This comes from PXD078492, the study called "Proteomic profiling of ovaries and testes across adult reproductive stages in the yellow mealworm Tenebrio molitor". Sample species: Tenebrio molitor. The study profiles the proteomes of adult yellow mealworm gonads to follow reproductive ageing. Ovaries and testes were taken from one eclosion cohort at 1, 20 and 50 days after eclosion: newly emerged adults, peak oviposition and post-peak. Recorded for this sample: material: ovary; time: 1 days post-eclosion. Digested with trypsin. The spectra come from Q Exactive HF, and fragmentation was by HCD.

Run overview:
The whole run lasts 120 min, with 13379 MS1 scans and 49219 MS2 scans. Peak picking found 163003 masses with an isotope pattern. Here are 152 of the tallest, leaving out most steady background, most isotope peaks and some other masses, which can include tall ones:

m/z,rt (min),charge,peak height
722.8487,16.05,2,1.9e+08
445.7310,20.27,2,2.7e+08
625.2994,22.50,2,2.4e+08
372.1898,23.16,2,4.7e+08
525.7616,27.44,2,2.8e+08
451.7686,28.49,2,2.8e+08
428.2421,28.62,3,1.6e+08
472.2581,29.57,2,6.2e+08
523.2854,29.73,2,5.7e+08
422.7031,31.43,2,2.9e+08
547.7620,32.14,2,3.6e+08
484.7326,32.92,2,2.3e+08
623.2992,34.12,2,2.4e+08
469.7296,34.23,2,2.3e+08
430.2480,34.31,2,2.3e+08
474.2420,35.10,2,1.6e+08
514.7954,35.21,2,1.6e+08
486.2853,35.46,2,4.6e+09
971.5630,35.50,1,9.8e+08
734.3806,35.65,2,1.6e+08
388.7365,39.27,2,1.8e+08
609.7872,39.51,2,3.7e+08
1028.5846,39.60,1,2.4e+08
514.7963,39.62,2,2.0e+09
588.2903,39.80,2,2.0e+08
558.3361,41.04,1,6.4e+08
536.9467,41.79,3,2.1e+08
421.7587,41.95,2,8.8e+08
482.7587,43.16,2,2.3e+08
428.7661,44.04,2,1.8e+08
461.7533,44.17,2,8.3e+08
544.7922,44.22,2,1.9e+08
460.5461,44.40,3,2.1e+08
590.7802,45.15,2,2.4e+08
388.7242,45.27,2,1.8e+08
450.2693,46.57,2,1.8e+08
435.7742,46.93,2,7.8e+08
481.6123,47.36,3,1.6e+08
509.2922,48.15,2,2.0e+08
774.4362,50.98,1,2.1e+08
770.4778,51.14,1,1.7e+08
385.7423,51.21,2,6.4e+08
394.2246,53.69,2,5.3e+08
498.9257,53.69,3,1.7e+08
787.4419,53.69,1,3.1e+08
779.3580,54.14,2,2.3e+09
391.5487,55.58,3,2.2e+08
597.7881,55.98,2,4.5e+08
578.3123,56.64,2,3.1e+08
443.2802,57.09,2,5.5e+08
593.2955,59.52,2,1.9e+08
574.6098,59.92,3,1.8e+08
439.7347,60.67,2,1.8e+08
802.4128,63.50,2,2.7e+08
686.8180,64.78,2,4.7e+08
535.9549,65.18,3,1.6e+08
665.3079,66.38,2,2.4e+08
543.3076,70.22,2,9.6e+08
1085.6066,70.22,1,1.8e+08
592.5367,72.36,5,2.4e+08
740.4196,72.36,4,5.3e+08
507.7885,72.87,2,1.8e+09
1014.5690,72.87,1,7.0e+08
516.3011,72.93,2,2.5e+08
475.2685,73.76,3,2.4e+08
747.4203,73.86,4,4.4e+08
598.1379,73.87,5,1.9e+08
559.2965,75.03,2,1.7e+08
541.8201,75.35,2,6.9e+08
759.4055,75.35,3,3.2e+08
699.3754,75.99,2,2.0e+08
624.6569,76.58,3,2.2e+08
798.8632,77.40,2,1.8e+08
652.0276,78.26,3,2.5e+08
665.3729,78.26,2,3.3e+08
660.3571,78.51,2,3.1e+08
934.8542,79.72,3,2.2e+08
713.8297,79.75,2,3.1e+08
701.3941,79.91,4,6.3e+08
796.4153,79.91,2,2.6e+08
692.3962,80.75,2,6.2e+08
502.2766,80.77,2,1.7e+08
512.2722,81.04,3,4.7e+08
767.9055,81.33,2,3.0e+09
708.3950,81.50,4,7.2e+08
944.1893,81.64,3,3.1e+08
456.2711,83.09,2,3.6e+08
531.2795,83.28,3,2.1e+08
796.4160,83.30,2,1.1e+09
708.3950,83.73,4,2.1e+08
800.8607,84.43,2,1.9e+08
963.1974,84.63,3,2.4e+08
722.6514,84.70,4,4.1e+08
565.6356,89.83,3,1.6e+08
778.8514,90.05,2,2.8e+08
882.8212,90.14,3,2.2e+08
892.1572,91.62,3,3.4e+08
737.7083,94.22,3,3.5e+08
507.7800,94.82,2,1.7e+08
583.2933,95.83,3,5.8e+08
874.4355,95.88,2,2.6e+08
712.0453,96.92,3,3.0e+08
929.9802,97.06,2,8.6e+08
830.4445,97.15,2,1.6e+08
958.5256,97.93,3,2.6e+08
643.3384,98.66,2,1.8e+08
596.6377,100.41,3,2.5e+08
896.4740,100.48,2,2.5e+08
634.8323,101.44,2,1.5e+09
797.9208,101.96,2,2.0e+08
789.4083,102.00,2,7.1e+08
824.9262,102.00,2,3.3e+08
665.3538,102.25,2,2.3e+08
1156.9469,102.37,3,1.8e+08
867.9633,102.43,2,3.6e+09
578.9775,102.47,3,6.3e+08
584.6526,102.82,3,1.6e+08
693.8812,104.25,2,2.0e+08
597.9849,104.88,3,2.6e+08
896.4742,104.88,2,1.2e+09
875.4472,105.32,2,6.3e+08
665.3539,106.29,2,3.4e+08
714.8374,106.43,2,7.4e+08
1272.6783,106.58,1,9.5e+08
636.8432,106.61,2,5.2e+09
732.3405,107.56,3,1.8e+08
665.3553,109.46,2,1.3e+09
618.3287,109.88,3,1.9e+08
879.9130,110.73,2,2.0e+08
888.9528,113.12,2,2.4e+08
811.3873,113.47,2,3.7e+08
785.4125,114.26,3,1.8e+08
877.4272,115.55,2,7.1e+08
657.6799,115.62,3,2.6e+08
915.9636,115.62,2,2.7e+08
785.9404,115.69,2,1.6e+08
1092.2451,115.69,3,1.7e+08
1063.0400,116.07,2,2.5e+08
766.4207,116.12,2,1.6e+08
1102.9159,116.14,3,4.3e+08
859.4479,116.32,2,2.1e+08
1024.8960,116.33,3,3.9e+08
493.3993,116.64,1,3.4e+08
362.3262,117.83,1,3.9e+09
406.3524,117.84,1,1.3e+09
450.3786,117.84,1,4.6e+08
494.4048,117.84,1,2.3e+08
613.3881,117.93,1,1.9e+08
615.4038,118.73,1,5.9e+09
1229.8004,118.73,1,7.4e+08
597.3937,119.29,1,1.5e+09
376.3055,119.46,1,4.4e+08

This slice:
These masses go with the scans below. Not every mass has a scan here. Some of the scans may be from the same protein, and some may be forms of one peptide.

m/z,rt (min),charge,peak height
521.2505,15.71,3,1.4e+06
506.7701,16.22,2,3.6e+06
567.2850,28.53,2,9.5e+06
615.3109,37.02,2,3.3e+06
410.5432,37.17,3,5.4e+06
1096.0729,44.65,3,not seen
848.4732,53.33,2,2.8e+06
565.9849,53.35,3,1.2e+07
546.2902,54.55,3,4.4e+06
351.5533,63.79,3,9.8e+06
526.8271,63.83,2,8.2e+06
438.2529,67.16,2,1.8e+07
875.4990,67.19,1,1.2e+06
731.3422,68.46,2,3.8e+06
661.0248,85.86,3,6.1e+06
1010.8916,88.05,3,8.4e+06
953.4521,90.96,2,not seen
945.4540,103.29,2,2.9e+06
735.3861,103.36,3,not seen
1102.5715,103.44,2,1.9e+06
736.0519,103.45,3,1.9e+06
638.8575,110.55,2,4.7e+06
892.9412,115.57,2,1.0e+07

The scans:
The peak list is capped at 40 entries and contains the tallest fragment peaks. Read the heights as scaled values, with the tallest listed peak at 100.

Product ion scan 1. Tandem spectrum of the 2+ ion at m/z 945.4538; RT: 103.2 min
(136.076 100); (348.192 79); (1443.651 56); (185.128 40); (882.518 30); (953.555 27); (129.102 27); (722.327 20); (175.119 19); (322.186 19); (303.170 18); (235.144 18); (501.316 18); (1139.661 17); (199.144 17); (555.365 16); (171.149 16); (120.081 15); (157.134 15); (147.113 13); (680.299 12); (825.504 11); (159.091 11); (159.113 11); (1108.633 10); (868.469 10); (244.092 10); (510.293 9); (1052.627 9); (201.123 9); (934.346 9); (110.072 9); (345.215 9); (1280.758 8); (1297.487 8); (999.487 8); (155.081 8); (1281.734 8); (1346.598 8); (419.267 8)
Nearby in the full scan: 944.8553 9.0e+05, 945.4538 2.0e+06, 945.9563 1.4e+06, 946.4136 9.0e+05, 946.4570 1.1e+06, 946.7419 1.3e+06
Peak identities: 147.113 (y1) | 510.293 (y4) | 999.487 (y8) | 1346.598 (y11) | 1443.651 (y12) | 722.327 (y12++) | 185.128 (b2) | 348.192 (b3) | 129.102 (y1-H2O) | 157.134 (a2) | 201.123 (internal SL) | 136.076 (imm. Y)
Hits:
1. AIYVPSMEC(cam)SLEYTVK | 90%
Protein: Peptidase S1 domain-containing protein (GEV33_012543, A0A8J6L3E9)

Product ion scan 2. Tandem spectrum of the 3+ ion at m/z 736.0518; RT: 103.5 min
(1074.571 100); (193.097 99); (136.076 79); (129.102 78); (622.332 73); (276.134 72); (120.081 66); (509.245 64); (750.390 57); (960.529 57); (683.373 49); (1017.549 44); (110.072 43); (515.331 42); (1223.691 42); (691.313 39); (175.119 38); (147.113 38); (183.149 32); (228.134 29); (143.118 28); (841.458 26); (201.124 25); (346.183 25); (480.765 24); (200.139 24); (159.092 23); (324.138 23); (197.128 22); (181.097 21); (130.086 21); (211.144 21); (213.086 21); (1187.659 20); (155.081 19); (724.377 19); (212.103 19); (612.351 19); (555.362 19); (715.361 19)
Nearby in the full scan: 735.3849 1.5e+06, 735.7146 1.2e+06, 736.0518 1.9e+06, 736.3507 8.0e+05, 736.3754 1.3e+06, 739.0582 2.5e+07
Peak identities: 175.119 (y1) | 346.183 (y3) | 509.245 (y4) | 622.332 (y5) | 750.390 (y6) | 960.529 (y8) | 480.765 (y8++) | 1017.549 (y9) | 1074.571 (y10) | 1187.659 (y11) | 212.103 (internal GGP) | 228.134 (internal IGG) | 136.076 (imm. Y)
Hits:
1. STQNSVIASEIGGPLQIYNGR selected as M+2 | 90%
Protein: Peptidase S1 domain-containing protein (GEV33_012543, A0A8J6L3E9)

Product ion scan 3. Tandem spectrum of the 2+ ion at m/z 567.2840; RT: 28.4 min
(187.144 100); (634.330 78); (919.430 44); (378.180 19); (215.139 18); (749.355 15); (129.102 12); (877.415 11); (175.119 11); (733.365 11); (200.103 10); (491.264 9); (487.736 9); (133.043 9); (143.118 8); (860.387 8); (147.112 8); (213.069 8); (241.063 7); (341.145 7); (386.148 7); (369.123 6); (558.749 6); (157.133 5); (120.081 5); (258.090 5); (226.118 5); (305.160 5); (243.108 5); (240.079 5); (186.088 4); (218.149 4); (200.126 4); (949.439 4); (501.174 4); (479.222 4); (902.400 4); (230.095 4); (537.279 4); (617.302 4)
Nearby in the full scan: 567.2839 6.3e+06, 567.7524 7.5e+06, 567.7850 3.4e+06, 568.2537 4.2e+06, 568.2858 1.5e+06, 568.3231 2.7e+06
Peak identities: 147.112 (y1) | 218.149 (y2) | 378.180 (y3) | 491.264 (y4) | 733.365 (y6) | 919.430 (y8) | 215.139 (b2) | 129.102 (y1-H2O) | 902.400 (y8-NH3) | 187.144 (a2) | 243.108 (internal NQ) | 133.043 (imm. C(cam))
Hits:
1. TLGENQIC(cam)AK | 99%
Protein: Peptidase S1 domain-containing protein (GEV33_012543, A0A8J6L3E9)
Likely co-fragmented peptide: C(cam)PQDPSQFR [z=2] - 175.119 (y1) | 258.090 (b2) | 386.148 (b3) | 501.174 (b4) | 537.279 (y4) | 634.330 (y5) | 749.355 (y6) | 877.415 (y7)

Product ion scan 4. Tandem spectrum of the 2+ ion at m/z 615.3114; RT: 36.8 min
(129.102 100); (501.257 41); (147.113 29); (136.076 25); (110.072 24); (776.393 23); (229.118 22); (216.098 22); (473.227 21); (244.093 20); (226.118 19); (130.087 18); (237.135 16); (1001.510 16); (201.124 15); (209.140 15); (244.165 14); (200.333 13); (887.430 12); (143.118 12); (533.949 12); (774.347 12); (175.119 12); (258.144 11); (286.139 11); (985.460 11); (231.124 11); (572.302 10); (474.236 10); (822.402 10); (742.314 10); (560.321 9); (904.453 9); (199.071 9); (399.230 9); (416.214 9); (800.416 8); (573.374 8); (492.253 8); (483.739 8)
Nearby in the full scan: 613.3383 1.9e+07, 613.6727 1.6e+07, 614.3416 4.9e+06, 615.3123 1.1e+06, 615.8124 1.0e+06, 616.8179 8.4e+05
Peak identities: 147.113 (y1) | 560.321 (y4) | 776.393 (y6) | 904.453 (y7) | 1001.510 (y8) | 501.257 (y8++) | 229.118 (b2) | 129.102 (y1-H2O) | 130.087 (y1-NH3) | 887.430 (y7-NH3) | 492.253 (y8-H2O++) | 201.124 (a2) | 742.314 (internal PQTDYH) | 110.072 (imm. H) | 136.076 (imm. Y)
Hits:
1. IDPQTDYHIK | 99%
Protein: Peptidase S1 domain-containing protein (GEV33_012543, A0A8J6L3E9)

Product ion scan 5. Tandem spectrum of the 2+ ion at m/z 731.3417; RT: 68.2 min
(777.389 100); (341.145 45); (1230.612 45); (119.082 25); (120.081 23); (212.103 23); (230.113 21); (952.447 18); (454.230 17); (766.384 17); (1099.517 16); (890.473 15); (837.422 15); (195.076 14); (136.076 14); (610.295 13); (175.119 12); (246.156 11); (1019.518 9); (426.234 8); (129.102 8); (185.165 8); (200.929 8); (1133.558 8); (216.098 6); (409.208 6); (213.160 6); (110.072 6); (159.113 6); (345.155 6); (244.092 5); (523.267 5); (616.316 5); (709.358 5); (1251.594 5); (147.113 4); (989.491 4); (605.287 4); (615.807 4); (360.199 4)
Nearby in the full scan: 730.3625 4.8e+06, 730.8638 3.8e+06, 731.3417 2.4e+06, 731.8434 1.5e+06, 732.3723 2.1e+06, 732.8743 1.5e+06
Peak identities: 175.119 (y1) | 360.199 (y3) | 523.267 (y4) | 610.295 (y5) | 709.358 (y6) | 766.384 (y7) | 837.422 (y8) | 952.447 (y9) | 1099.517 (y10) | 605.287 (y11-H2O++) | 345.155 (b3-H2O) | 244.092 (internal DAG) | 120.081 (imm. F) | 136.076 (imm. Y)
Hits:
1. FSQFDAGVSYGQR | 99%
Protein: Attacin C-terminal domain-containing protein (GEV33_009412, A0A8J6HEU8)

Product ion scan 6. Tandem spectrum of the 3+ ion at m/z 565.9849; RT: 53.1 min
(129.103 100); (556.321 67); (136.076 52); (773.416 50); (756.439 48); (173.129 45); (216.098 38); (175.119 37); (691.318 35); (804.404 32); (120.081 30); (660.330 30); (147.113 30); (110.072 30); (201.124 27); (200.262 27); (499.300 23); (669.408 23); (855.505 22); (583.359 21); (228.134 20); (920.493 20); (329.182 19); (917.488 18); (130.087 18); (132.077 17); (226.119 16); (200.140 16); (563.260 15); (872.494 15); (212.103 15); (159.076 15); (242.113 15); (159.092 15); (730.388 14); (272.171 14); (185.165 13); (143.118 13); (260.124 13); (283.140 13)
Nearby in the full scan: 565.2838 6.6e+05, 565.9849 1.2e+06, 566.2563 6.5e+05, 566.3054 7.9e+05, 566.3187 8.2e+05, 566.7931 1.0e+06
Peak identities: 175.119 (y1) | 499.300 (y4) | 556.321 (y5) | 669.408 (y6) | 756.439 (y7) | 855.505 (y8) | 228.134 (b2) | 200.140 (a2) | 283.140 (internal GPQ)
Hits:
1. VQKEEVQVSLGPQVR | 99%
Protein: 40S ribosomal protein S14 (GEV33_013379, A0A8J6H711)

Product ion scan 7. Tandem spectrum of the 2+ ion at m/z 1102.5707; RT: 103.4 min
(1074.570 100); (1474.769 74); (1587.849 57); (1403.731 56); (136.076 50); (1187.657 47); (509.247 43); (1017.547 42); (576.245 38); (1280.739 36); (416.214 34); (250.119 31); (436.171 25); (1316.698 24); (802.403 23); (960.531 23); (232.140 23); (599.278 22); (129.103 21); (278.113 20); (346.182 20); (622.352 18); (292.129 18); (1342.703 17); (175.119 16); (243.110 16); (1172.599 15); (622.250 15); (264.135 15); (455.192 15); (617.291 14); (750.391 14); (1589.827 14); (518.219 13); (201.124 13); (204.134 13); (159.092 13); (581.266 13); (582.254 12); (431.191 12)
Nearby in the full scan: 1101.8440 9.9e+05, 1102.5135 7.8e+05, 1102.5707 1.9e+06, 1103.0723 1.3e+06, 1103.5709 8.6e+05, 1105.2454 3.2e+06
Peak identities: 175.119 (y1) | 232.140 (y2) | 346.182 (y3) | 509.247 (y4) | 750.391 (y6) | 960.531 (y8) | 1017.547 (y9) | 1074.570 (y10) | 1187.657 (y11) | 1316.698 (y12) | 1403.731 (y13) | 1474.769 (y14) | 1587.849 (y15) | 431.191 (b4) | 518.219 (b5) | 617.291 (b6) | 599.278 (b6-H2O) | 243.110 (internal QN) | 250.119 (internal YN-CO) | 278.113 (internal YN) | 136.076 (imm. Y)
Hits:
1. STQNSVIASEIGGPLQIYNGR | 99%
Protein: Peptidase S1 domain-containing protein (GEV33_012543, A0A8J6L3E9)

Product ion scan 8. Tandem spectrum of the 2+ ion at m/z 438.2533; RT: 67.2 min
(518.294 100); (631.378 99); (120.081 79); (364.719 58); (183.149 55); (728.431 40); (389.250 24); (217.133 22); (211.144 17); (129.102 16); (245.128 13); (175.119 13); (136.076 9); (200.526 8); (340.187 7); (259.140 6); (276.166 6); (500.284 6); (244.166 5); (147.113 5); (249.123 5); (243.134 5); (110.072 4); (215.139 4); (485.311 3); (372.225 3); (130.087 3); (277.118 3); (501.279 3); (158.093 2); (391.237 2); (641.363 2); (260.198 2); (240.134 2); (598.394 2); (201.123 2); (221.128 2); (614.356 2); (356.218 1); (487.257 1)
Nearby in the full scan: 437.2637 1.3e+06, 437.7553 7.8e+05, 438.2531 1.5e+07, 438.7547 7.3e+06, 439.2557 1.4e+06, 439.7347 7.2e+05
Peak identities: 175.119 (y1) | 276.166 (y2) | 389.250 (y3) | 518.294 (y4) | 631.378 (y5) | 728.431 (y6) | 364.719 (y6++) | 245.128 (b2) | 487.257 (b4) | 158.093 (y1-NH3) | 259.140 (y2-NH3) | 372.225 (y3-NH3) | 500.284 (y4-H2O) | 614.356 (y5-NH3) | 217.133 (a2) | 183.149 (internal PI-CO) | 211.144 (internal PI) | 215.139 (internal IT) | 243.134 (internal IE) | 340.187 (internal PIE) | 356.218 (internal IEI) | 120.081 (imm. F)
Hits:
1. FPIEITR | 99%
Protein: Peptidase S1 domain-containing protein (GEV33_012543, A0A8J6L3E9)

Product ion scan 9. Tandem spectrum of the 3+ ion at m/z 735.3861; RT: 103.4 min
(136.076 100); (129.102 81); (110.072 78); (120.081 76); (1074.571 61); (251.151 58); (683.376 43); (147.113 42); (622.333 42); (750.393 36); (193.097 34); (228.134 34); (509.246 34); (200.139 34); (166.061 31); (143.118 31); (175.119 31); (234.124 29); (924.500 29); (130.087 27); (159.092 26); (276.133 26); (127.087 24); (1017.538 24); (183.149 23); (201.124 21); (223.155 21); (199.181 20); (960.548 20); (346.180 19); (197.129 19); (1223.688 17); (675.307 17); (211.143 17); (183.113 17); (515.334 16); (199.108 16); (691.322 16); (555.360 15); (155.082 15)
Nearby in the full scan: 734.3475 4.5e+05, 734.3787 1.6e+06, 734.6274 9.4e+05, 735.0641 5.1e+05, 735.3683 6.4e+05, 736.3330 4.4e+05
Same neutral mass as scan 7, at another charge and at about the same time. Recurring here: scan 7's y1, y3, y4, y6, y9 and y10.
Peak identities: 175.119 (y1) | 346.180 (y3) | 509.246 (y4) | 622.333 (y5) | 750.393 (y6) | 1017.538 (y9) | 1074.571 (y10) | 228.134 (internal IGG) | 136.076 (imm. Y)
Hits:
1. STQNSVIASEIGGPLQIYNGR | 90%
Protein: Peptidase S1 domain-containing protein (GEV33_012543, A0A8J6L3E9)

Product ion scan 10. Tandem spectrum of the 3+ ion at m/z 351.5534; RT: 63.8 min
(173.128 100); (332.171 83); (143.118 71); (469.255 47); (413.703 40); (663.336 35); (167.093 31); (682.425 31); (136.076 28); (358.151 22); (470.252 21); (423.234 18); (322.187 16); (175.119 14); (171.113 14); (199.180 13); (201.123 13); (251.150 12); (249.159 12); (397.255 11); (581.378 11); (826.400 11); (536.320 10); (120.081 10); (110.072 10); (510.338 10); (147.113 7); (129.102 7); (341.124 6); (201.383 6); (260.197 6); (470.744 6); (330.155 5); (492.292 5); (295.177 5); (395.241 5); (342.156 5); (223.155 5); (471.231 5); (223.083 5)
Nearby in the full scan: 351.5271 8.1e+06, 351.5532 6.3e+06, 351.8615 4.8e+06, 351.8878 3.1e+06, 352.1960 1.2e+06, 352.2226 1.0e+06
Peak identities: 147.113 (y1) | 260.197 (y2) | 397.255 (y3) | 510.338 (y4) | 581.378 (y5) | 682.425 (y6) | 201.123 (b2) | 129.102 (y1-H2O) | 173.128 (a2) | 322.187 (internal ALH) | 423.234 (internal TALH) | 110.072 (imm. H)
Hits:
1. SLGITALHIK | 99%
Protein: 40S ribosomal protein S14 (GEV33_013379, A0A8J6H711)

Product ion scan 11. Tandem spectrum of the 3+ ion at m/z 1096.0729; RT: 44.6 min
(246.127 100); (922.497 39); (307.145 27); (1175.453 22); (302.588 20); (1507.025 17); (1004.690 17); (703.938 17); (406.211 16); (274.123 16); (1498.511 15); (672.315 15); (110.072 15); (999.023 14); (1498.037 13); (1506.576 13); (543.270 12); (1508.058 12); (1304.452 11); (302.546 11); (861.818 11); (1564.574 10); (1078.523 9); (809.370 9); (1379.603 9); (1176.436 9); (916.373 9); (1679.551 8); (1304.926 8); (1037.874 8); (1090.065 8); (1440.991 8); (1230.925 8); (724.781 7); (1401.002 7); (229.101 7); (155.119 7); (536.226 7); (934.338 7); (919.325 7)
Peak identities: none
Hits: unassigned

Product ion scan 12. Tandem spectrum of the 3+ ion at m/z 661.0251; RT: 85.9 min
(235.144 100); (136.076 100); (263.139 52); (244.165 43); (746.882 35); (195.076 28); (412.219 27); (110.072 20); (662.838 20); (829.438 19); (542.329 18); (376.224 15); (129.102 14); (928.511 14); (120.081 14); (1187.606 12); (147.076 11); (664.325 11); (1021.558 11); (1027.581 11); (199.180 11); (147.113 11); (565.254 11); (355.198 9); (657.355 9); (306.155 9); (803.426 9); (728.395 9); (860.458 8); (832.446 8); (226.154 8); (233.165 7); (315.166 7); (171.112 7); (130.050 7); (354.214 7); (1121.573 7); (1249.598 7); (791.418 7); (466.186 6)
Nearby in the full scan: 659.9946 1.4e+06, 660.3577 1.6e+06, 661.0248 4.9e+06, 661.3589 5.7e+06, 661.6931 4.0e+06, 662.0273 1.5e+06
Peak identities: 147.113 (y1) | 244.165 (y2) | 542.329 (y5) | 657.355 (y6) | 728.395 (y7) | 829.438 (y8) | 928.511 (y9) | 1027.581 (y10) | 1187.606 (y11) | 662.838 (y12++) | 746.882 (y14++) | 803.426 (y15++) | 263.139 (b2) | 376.224 (b3) | 129.102 (y1-H2O) | 226.154 (y2-H2O) | 354.214 (y3-H2O) | 355.198 (y3-NH3) | 860.458 (b16-H2O++) | 235.144 (a2) | 171.112 (internal GI) | 306.155 (internal PAH) | 466.186 (internal PAHC(cam)) | 565.254 (internal PAHC(cam)V) | 664.325 (internal PAHC(cam)VV) | 110.072 (imm. H) | 136.076 (imm. Y)
Hits:
1. YVILPAHC(cam)VVTADGIQPK | 99%
Protein: Peptidase S1 domain-containing protein (GEV33_012543, A0A8J6L3E9)

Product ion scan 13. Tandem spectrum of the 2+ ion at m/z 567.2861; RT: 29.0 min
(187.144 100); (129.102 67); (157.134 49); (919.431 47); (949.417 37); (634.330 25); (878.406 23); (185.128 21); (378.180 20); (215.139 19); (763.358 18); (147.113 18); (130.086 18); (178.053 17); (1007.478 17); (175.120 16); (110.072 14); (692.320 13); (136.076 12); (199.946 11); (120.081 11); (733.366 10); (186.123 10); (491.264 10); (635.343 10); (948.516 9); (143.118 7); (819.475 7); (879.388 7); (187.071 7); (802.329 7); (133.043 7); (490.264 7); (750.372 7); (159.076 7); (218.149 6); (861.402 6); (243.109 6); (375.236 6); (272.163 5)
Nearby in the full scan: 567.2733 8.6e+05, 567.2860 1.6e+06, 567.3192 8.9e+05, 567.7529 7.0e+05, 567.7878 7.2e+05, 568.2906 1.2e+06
Same precursor as scan 3. Recurring here: scan 3's b2, y1, y2, y3, y4, y6 and y8.
Peak identities: 147.113 (y1) | 218.149 (y2) | 378.180 (y3) | 491.264 (y4) | 733.366 (y6) | 919.431 (y8) | 215.139 (b2) | 272.163 (b3) | 129.102 (y1-H2O) | 130.086 (y1-NH3) | 187.144 (a2) | 133.043 (imm. C(cam))
Hits:
1. TLGENQIC(cam)AK | 99%
Protein: Peptidase S1 domain-containing protein (GEV33_012543, A0A8J6L3E9)
Likely co-fragmented peptide: AIADASDDVTR [z=2] - 175.120 (y1) | 185.128 (b2) | 375.236 (y3) | 490.264 (y4) | 692.320 (y6) | 763.358 (y7) | 949.417 (y9)

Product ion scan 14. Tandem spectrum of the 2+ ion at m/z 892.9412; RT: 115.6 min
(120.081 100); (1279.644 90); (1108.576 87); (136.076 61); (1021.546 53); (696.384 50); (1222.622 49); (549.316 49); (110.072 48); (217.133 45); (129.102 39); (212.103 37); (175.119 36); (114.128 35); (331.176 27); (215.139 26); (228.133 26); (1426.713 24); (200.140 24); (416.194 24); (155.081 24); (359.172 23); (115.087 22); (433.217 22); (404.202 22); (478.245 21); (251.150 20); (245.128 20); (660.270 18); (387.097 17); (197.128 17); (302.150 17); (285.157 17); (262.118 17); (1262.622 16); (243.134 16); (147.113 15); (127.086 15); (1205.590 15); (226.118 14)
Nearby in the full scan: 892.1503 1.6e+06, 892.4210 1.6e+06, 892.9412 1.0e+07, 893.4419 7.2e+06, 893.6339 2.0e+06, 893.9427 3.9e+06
Peak identities: 175.119 (y1) | 549.316 (y5) | 696.384 (y6) | 1021.546 (y9) | 1108.576 (y10) | 1222.622 (y11) | 1279.644 (y12) | 1426.713 (y13) | 262.118 (b3) | 359.172 (b4) | 1205.590 (y11-NH3) | 1262.622 (y12-NH3) | 331.176 (a4) | 127.086 (internal GP-CO) | 155.081 (internal GP) | 197.128 (internal PV) | 212.103 (internal GGP) | 217.133 (internal PF-CO) | 245.128 (internal PF) | 302.150 (internal GPF) | 416.194 (internal PFGN) | 120.081 (imm. F)
Hits:
1. FGGPFGNSEPVFGGFIR | 99%
Protein: Attacin C-terminal domain-containing protein (GEV33_009412, A0A8J6HEU8)

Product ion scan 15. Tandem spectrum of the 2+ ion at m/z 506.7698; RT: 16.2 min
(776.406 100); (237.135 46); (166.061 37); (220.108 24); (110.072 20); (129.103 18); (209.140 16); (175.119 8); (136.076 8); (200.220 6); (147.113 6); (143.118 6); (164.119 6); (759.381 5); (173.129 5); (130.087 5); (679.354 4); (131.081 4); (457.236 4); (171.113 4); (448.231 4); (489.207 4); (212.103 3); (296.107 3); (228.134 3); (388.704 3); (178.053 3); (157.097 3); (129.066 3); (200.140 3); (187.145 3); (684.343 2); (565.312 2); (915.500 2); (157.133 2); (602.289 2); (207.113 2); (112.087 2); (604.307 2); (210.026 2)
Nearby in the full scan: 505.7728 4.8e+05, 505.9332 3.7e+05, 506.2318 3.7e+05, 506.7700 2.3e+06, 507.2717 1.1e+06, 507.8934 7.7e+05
Peak identities: 175.119 (y1) | 565.312 (y4) | 679.354 (y5) | 776.406 (y6) | 388.704 (y6++) | 457.236 (y7++) | 237.135 (b2) | 448.231 (b4) | 759.381 (y6-NH3) | 209.140 (a2) | 200.140 (internal NI-CO) | 212.103 (internal PN) | 228.134 (internal NI) | 489.207 (internal PNYN) | 110.072 (imm. H) | 112.087 (imm. R-NH3) | 136.076 (imm. Y)
Hits:
1. VHPNYNIR | 99%
Protein: Peptidase S1 domain-containing protein (GEV33_012543, A0A8J6L3E9)

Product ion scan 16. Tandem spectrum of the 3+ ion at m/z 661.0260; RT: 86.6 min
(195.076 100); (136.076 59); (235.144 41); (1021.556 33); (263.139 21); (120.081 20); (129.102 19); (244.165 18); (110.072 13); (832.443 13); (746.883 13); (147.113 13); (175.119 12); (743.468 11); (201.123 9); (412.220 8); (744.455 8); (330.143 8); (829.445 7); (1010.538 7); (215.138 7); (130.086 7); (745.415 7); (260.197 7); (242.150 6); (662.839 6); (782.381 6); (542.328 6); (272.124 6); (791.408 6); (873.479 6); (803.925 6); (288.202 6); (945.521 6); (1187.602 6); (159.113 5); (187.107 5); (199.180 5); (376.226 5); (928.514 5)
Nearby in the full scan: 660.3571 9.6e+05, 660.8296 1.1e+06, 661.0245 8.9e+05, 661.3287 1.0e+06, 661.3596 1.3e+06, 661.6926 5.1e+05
The same precursor as scan 12. Recurring here: scan 12's y1, y2, y5, y8, y9, y11, y12++ and y14++.
Peak identities: 147.113 (y1) | 244.165 (y2) | 542.328 (y5) | 829.445 (y8) | 928.514 (y9) | 1187.602 (y11) | 662.839 (y12++) | 746.883 (y14++) | 263.139 (b2) | 376.226 (b3) | 129.102 (y1-H2O) | 130.086 (y1-NH3) | 1010.538 (y10-NH3) | 235.144 (a2) | 201.123 (internal VT) | 242.150 (internal IQ) | 110.072 (imm. H) | 136.076 (imm. Y)
Hits:
1. YVILPAHC(cam)VVTADGIQPK | 99%
Protein: Peptidase S1 domain-containing protein (GEV33_012543, A0A8J6L3E9)

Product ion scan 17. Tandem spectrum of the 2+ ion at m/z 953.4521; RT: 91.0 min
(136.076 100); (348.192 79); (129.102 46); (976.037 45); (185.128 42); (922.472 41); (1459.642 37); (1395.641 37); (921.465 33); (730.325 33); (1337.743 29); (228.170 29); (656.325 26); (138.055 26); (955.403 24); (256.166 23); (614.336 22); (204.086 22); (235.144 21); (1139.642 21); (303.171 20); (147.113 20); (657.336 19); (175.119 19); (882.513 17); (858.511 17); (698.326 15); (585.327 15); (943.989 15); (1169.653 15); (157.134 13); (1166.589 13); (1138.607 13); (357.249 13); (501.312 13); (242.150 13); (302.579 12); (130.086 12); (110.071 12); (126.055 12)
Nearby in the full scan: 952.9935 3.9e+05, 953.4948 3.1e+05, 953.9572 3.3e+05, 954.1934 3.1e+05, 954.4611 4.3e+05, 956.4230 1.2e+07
Against scan 1, this peptide measures about 16.00 Da heavier. The peaks in common include that scan's b2, b3 and y1. Shifted by that mass, divided by the ion's charge: that scan's y12 to 1459.642, y12++ to 730.325.
Peak identities: 147.113 (y1) | 1459.642 (y12) | 730.325 (y12++) | 185.128 (b2) | 348.192 (b3) | 129.102 (y1-H2O) | 130.086 (y1-NH3) | 228.170 (y2-H2O) | 1395.641 (y12-CH4SO) | 698.326 (y12-CH4SO++) | 157.134 (a2) | 136.076 (imm. Y)
Hits:
1. AIYVPSM(ox)EC(cam)SLEYTVK | 90%
Protein: Peptidase S1 domain-containing protein (GEV33_012543, A0A8J6L3E9)

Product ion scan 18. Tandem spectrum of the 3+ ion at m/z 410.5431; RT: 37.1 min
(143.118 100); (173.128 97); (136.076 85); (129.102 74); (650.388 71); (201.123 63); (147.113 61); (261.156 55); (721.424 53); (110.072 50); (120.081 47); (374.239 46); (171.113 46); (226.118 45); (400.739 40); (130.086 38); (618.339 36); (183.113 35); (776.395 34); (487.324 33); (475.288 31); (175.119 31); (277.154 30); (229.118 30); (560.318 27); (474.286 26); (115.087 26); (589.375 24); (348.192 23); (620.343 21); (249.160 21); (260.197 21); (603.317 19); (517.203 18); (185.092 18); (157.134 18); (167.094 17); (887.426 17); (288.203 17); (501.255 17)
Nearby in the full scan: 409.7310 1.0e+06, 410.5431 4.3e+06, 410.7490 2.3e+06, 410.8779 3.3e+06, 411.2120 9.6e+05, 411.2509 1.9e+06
The same neutral mass as scan 4, at another charge and at about the same time. The peaks in common include that scan's b2, y1, y4, y6 and y8++.
Peak identities: 147.113 (y1) | 260.197 (y2) | 560.318 (y4) | 776.395 (y6) | 501.255 (y8++) | 229.118 (b2) | 129.102 (y1-H2O) | 130.086 (y1-NH3) | 887.426 (y7-NH3) | 201.123 (a2) | 517.203 (internal TDYH) | 110.072 (imm. H) | 136.076 (imm. Y)
Hits:
1. IDPQTDYHIK | 99%
Protein: Peptidase S1 domain-containing protein (GEV33_012543, A0A8J6L3E9)

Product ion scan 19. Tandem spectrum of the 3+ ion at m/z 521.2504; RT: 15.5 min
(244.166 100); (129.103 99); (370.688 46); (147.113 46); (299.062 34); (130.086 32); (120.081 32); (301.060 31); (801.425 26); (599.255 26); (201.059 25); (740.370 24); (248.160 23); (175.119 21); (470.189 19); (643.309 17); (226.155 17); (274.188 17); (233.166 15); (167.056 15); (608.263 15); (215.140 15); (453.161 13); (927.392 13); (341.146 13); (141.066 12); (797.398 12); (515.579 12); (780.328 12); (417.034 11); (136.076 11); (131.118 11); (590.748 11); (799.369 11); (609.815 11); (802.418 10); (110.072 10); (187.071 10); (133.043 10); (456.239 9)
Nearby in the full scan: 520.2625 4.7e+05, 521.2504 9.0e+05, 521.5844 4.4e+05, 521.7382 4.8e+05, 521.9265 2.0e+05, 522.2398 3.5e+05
Peak identities: 147.113 (y1) | 248.160 (y2) | 609.815 (y11++) | 608.263 (b11++) | 129.103 (y1-H2O) | 130.086 (y1-NH3) | 470.189 (b8-NH3++) | 599.255 (b11-H2O++) | 515.579 (prec-NH3+++) | 110.072 (imm. H) | 120.081 (imm. F)
Hits:
1. NDNHRFDGTASVTK | 90%
Protein: Attacin C-terminal domain-containing protein (GEV33_009412, A0A8J6HEU8)

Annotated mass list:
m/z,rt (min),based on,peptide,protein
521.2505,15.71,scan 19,NDNHRFDGTASVTK,Attacin C-terminal domain-containing protein (A0A8J6HEU8)
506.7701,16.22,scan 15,VHPNYNIR,Peptidase S1 domain-containing protein (A0A8J6L3E9)
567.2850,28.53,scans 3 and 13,TLGENQIC(cam)AK,Peptidase S1 domain-containing protein (A0A8J6L3E9)
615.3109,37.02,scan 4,IDPQTDYHIK,Peptidase S1 domain-containing protein (A0A8J6L3E9)
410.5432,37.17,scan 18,IDPQTDYHIK,Peptidase S1 domain-containing protein (A0A8J6L3E9)
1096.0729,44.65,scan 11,unassigned,-
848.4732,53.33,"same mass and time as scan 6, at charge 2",VQKEEVQVSLGPQVR,40S ribosomal protein S14 (A0A8J6H711)
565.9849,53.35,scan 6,VQKEEVQVSLGPQVR,40S ribosomal protein S14 (A0A8J6H711)
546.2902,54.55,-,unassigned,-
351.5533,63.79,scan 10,SLGITALHIK,40S ribosomal protein S14 (A0A8J6H711)
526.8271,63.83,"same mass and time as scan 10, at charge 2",SLGITALHIK,40S ribosomal protein S14 (A0A8J6H711)
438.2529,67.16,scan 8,FPIEITR,Peptidase S1 domain-containing protein (A0A8J6L3E9)
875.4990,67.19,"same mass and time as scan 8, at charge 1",FPIEITR,Peptidase S1 domain-containing protein (A0A8J6L3E9)
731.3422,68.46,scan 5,FSQFDAGVSYGQR,Attacin C-terminal domain-containing protein (A0A8J6HEU8)
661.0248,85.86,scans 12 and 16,YVILPAHC(cam)VVTADGIQPK,Peptidase S1 domain-containing protein (A0A8J6L3E9)
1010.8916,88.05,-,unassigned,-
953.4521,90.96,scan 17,AIYVPSM(ox)EC(cam)SLEYTVK,Peptidase S1 domain-containing protein (A0A8J6L3E9)
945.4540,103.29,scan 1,AIYVPSMEC(cam)SLEYTVK,Peptidase S1 domain-containing protein (A0A8J6L3E9)
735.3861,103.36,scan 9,STQNSVIASEIGGPLQIYNGR,Peptidase S1 domain-containing protein (A0A8J6L3E9)
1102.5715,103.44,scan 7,STQNSVIASEIGGPLQIYNGR,Peptidase S1 domain-containing protein (A0A8J6L3E9)
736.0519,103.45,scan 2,STQNSVIASEIGGPLQIYNGR selected as M+2,Peptidase S1 domain-containing protein (A0A8J6L3E9)
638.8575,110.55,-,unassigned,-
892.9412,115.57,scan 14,FGGPFGNSEPVFGGFIR,Attacin C-terminal domain-containing protein (A0A8J6HEU8)

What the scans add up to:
- Scans 1, 2, 3, 4, 7, 8, 9, 12, 13, 15, 16, 17 and 18: 7 peptides of Peptidase S1 domain-containing protein (GEV33_012543, A0A8J6L3E9). These scans cover residues 354-371, 380-396, 400-407, 474-489 and 493-523 of its 1577 residues.
- Scans 5, 14 and 19: 3 peptides of Attacin C-terminal domain-containing protein (GEV33_009412, A0A8J6HEU8). These scans cover residues 93-106 and 159-188 of its 191 residues.
- Scans 6 and 10: 2 peptides of 40S ribosomal protein S14 (GEV33_013379, A0A8J6H711). These scans cover residues 8-22 and 87-96 of its 151 residues.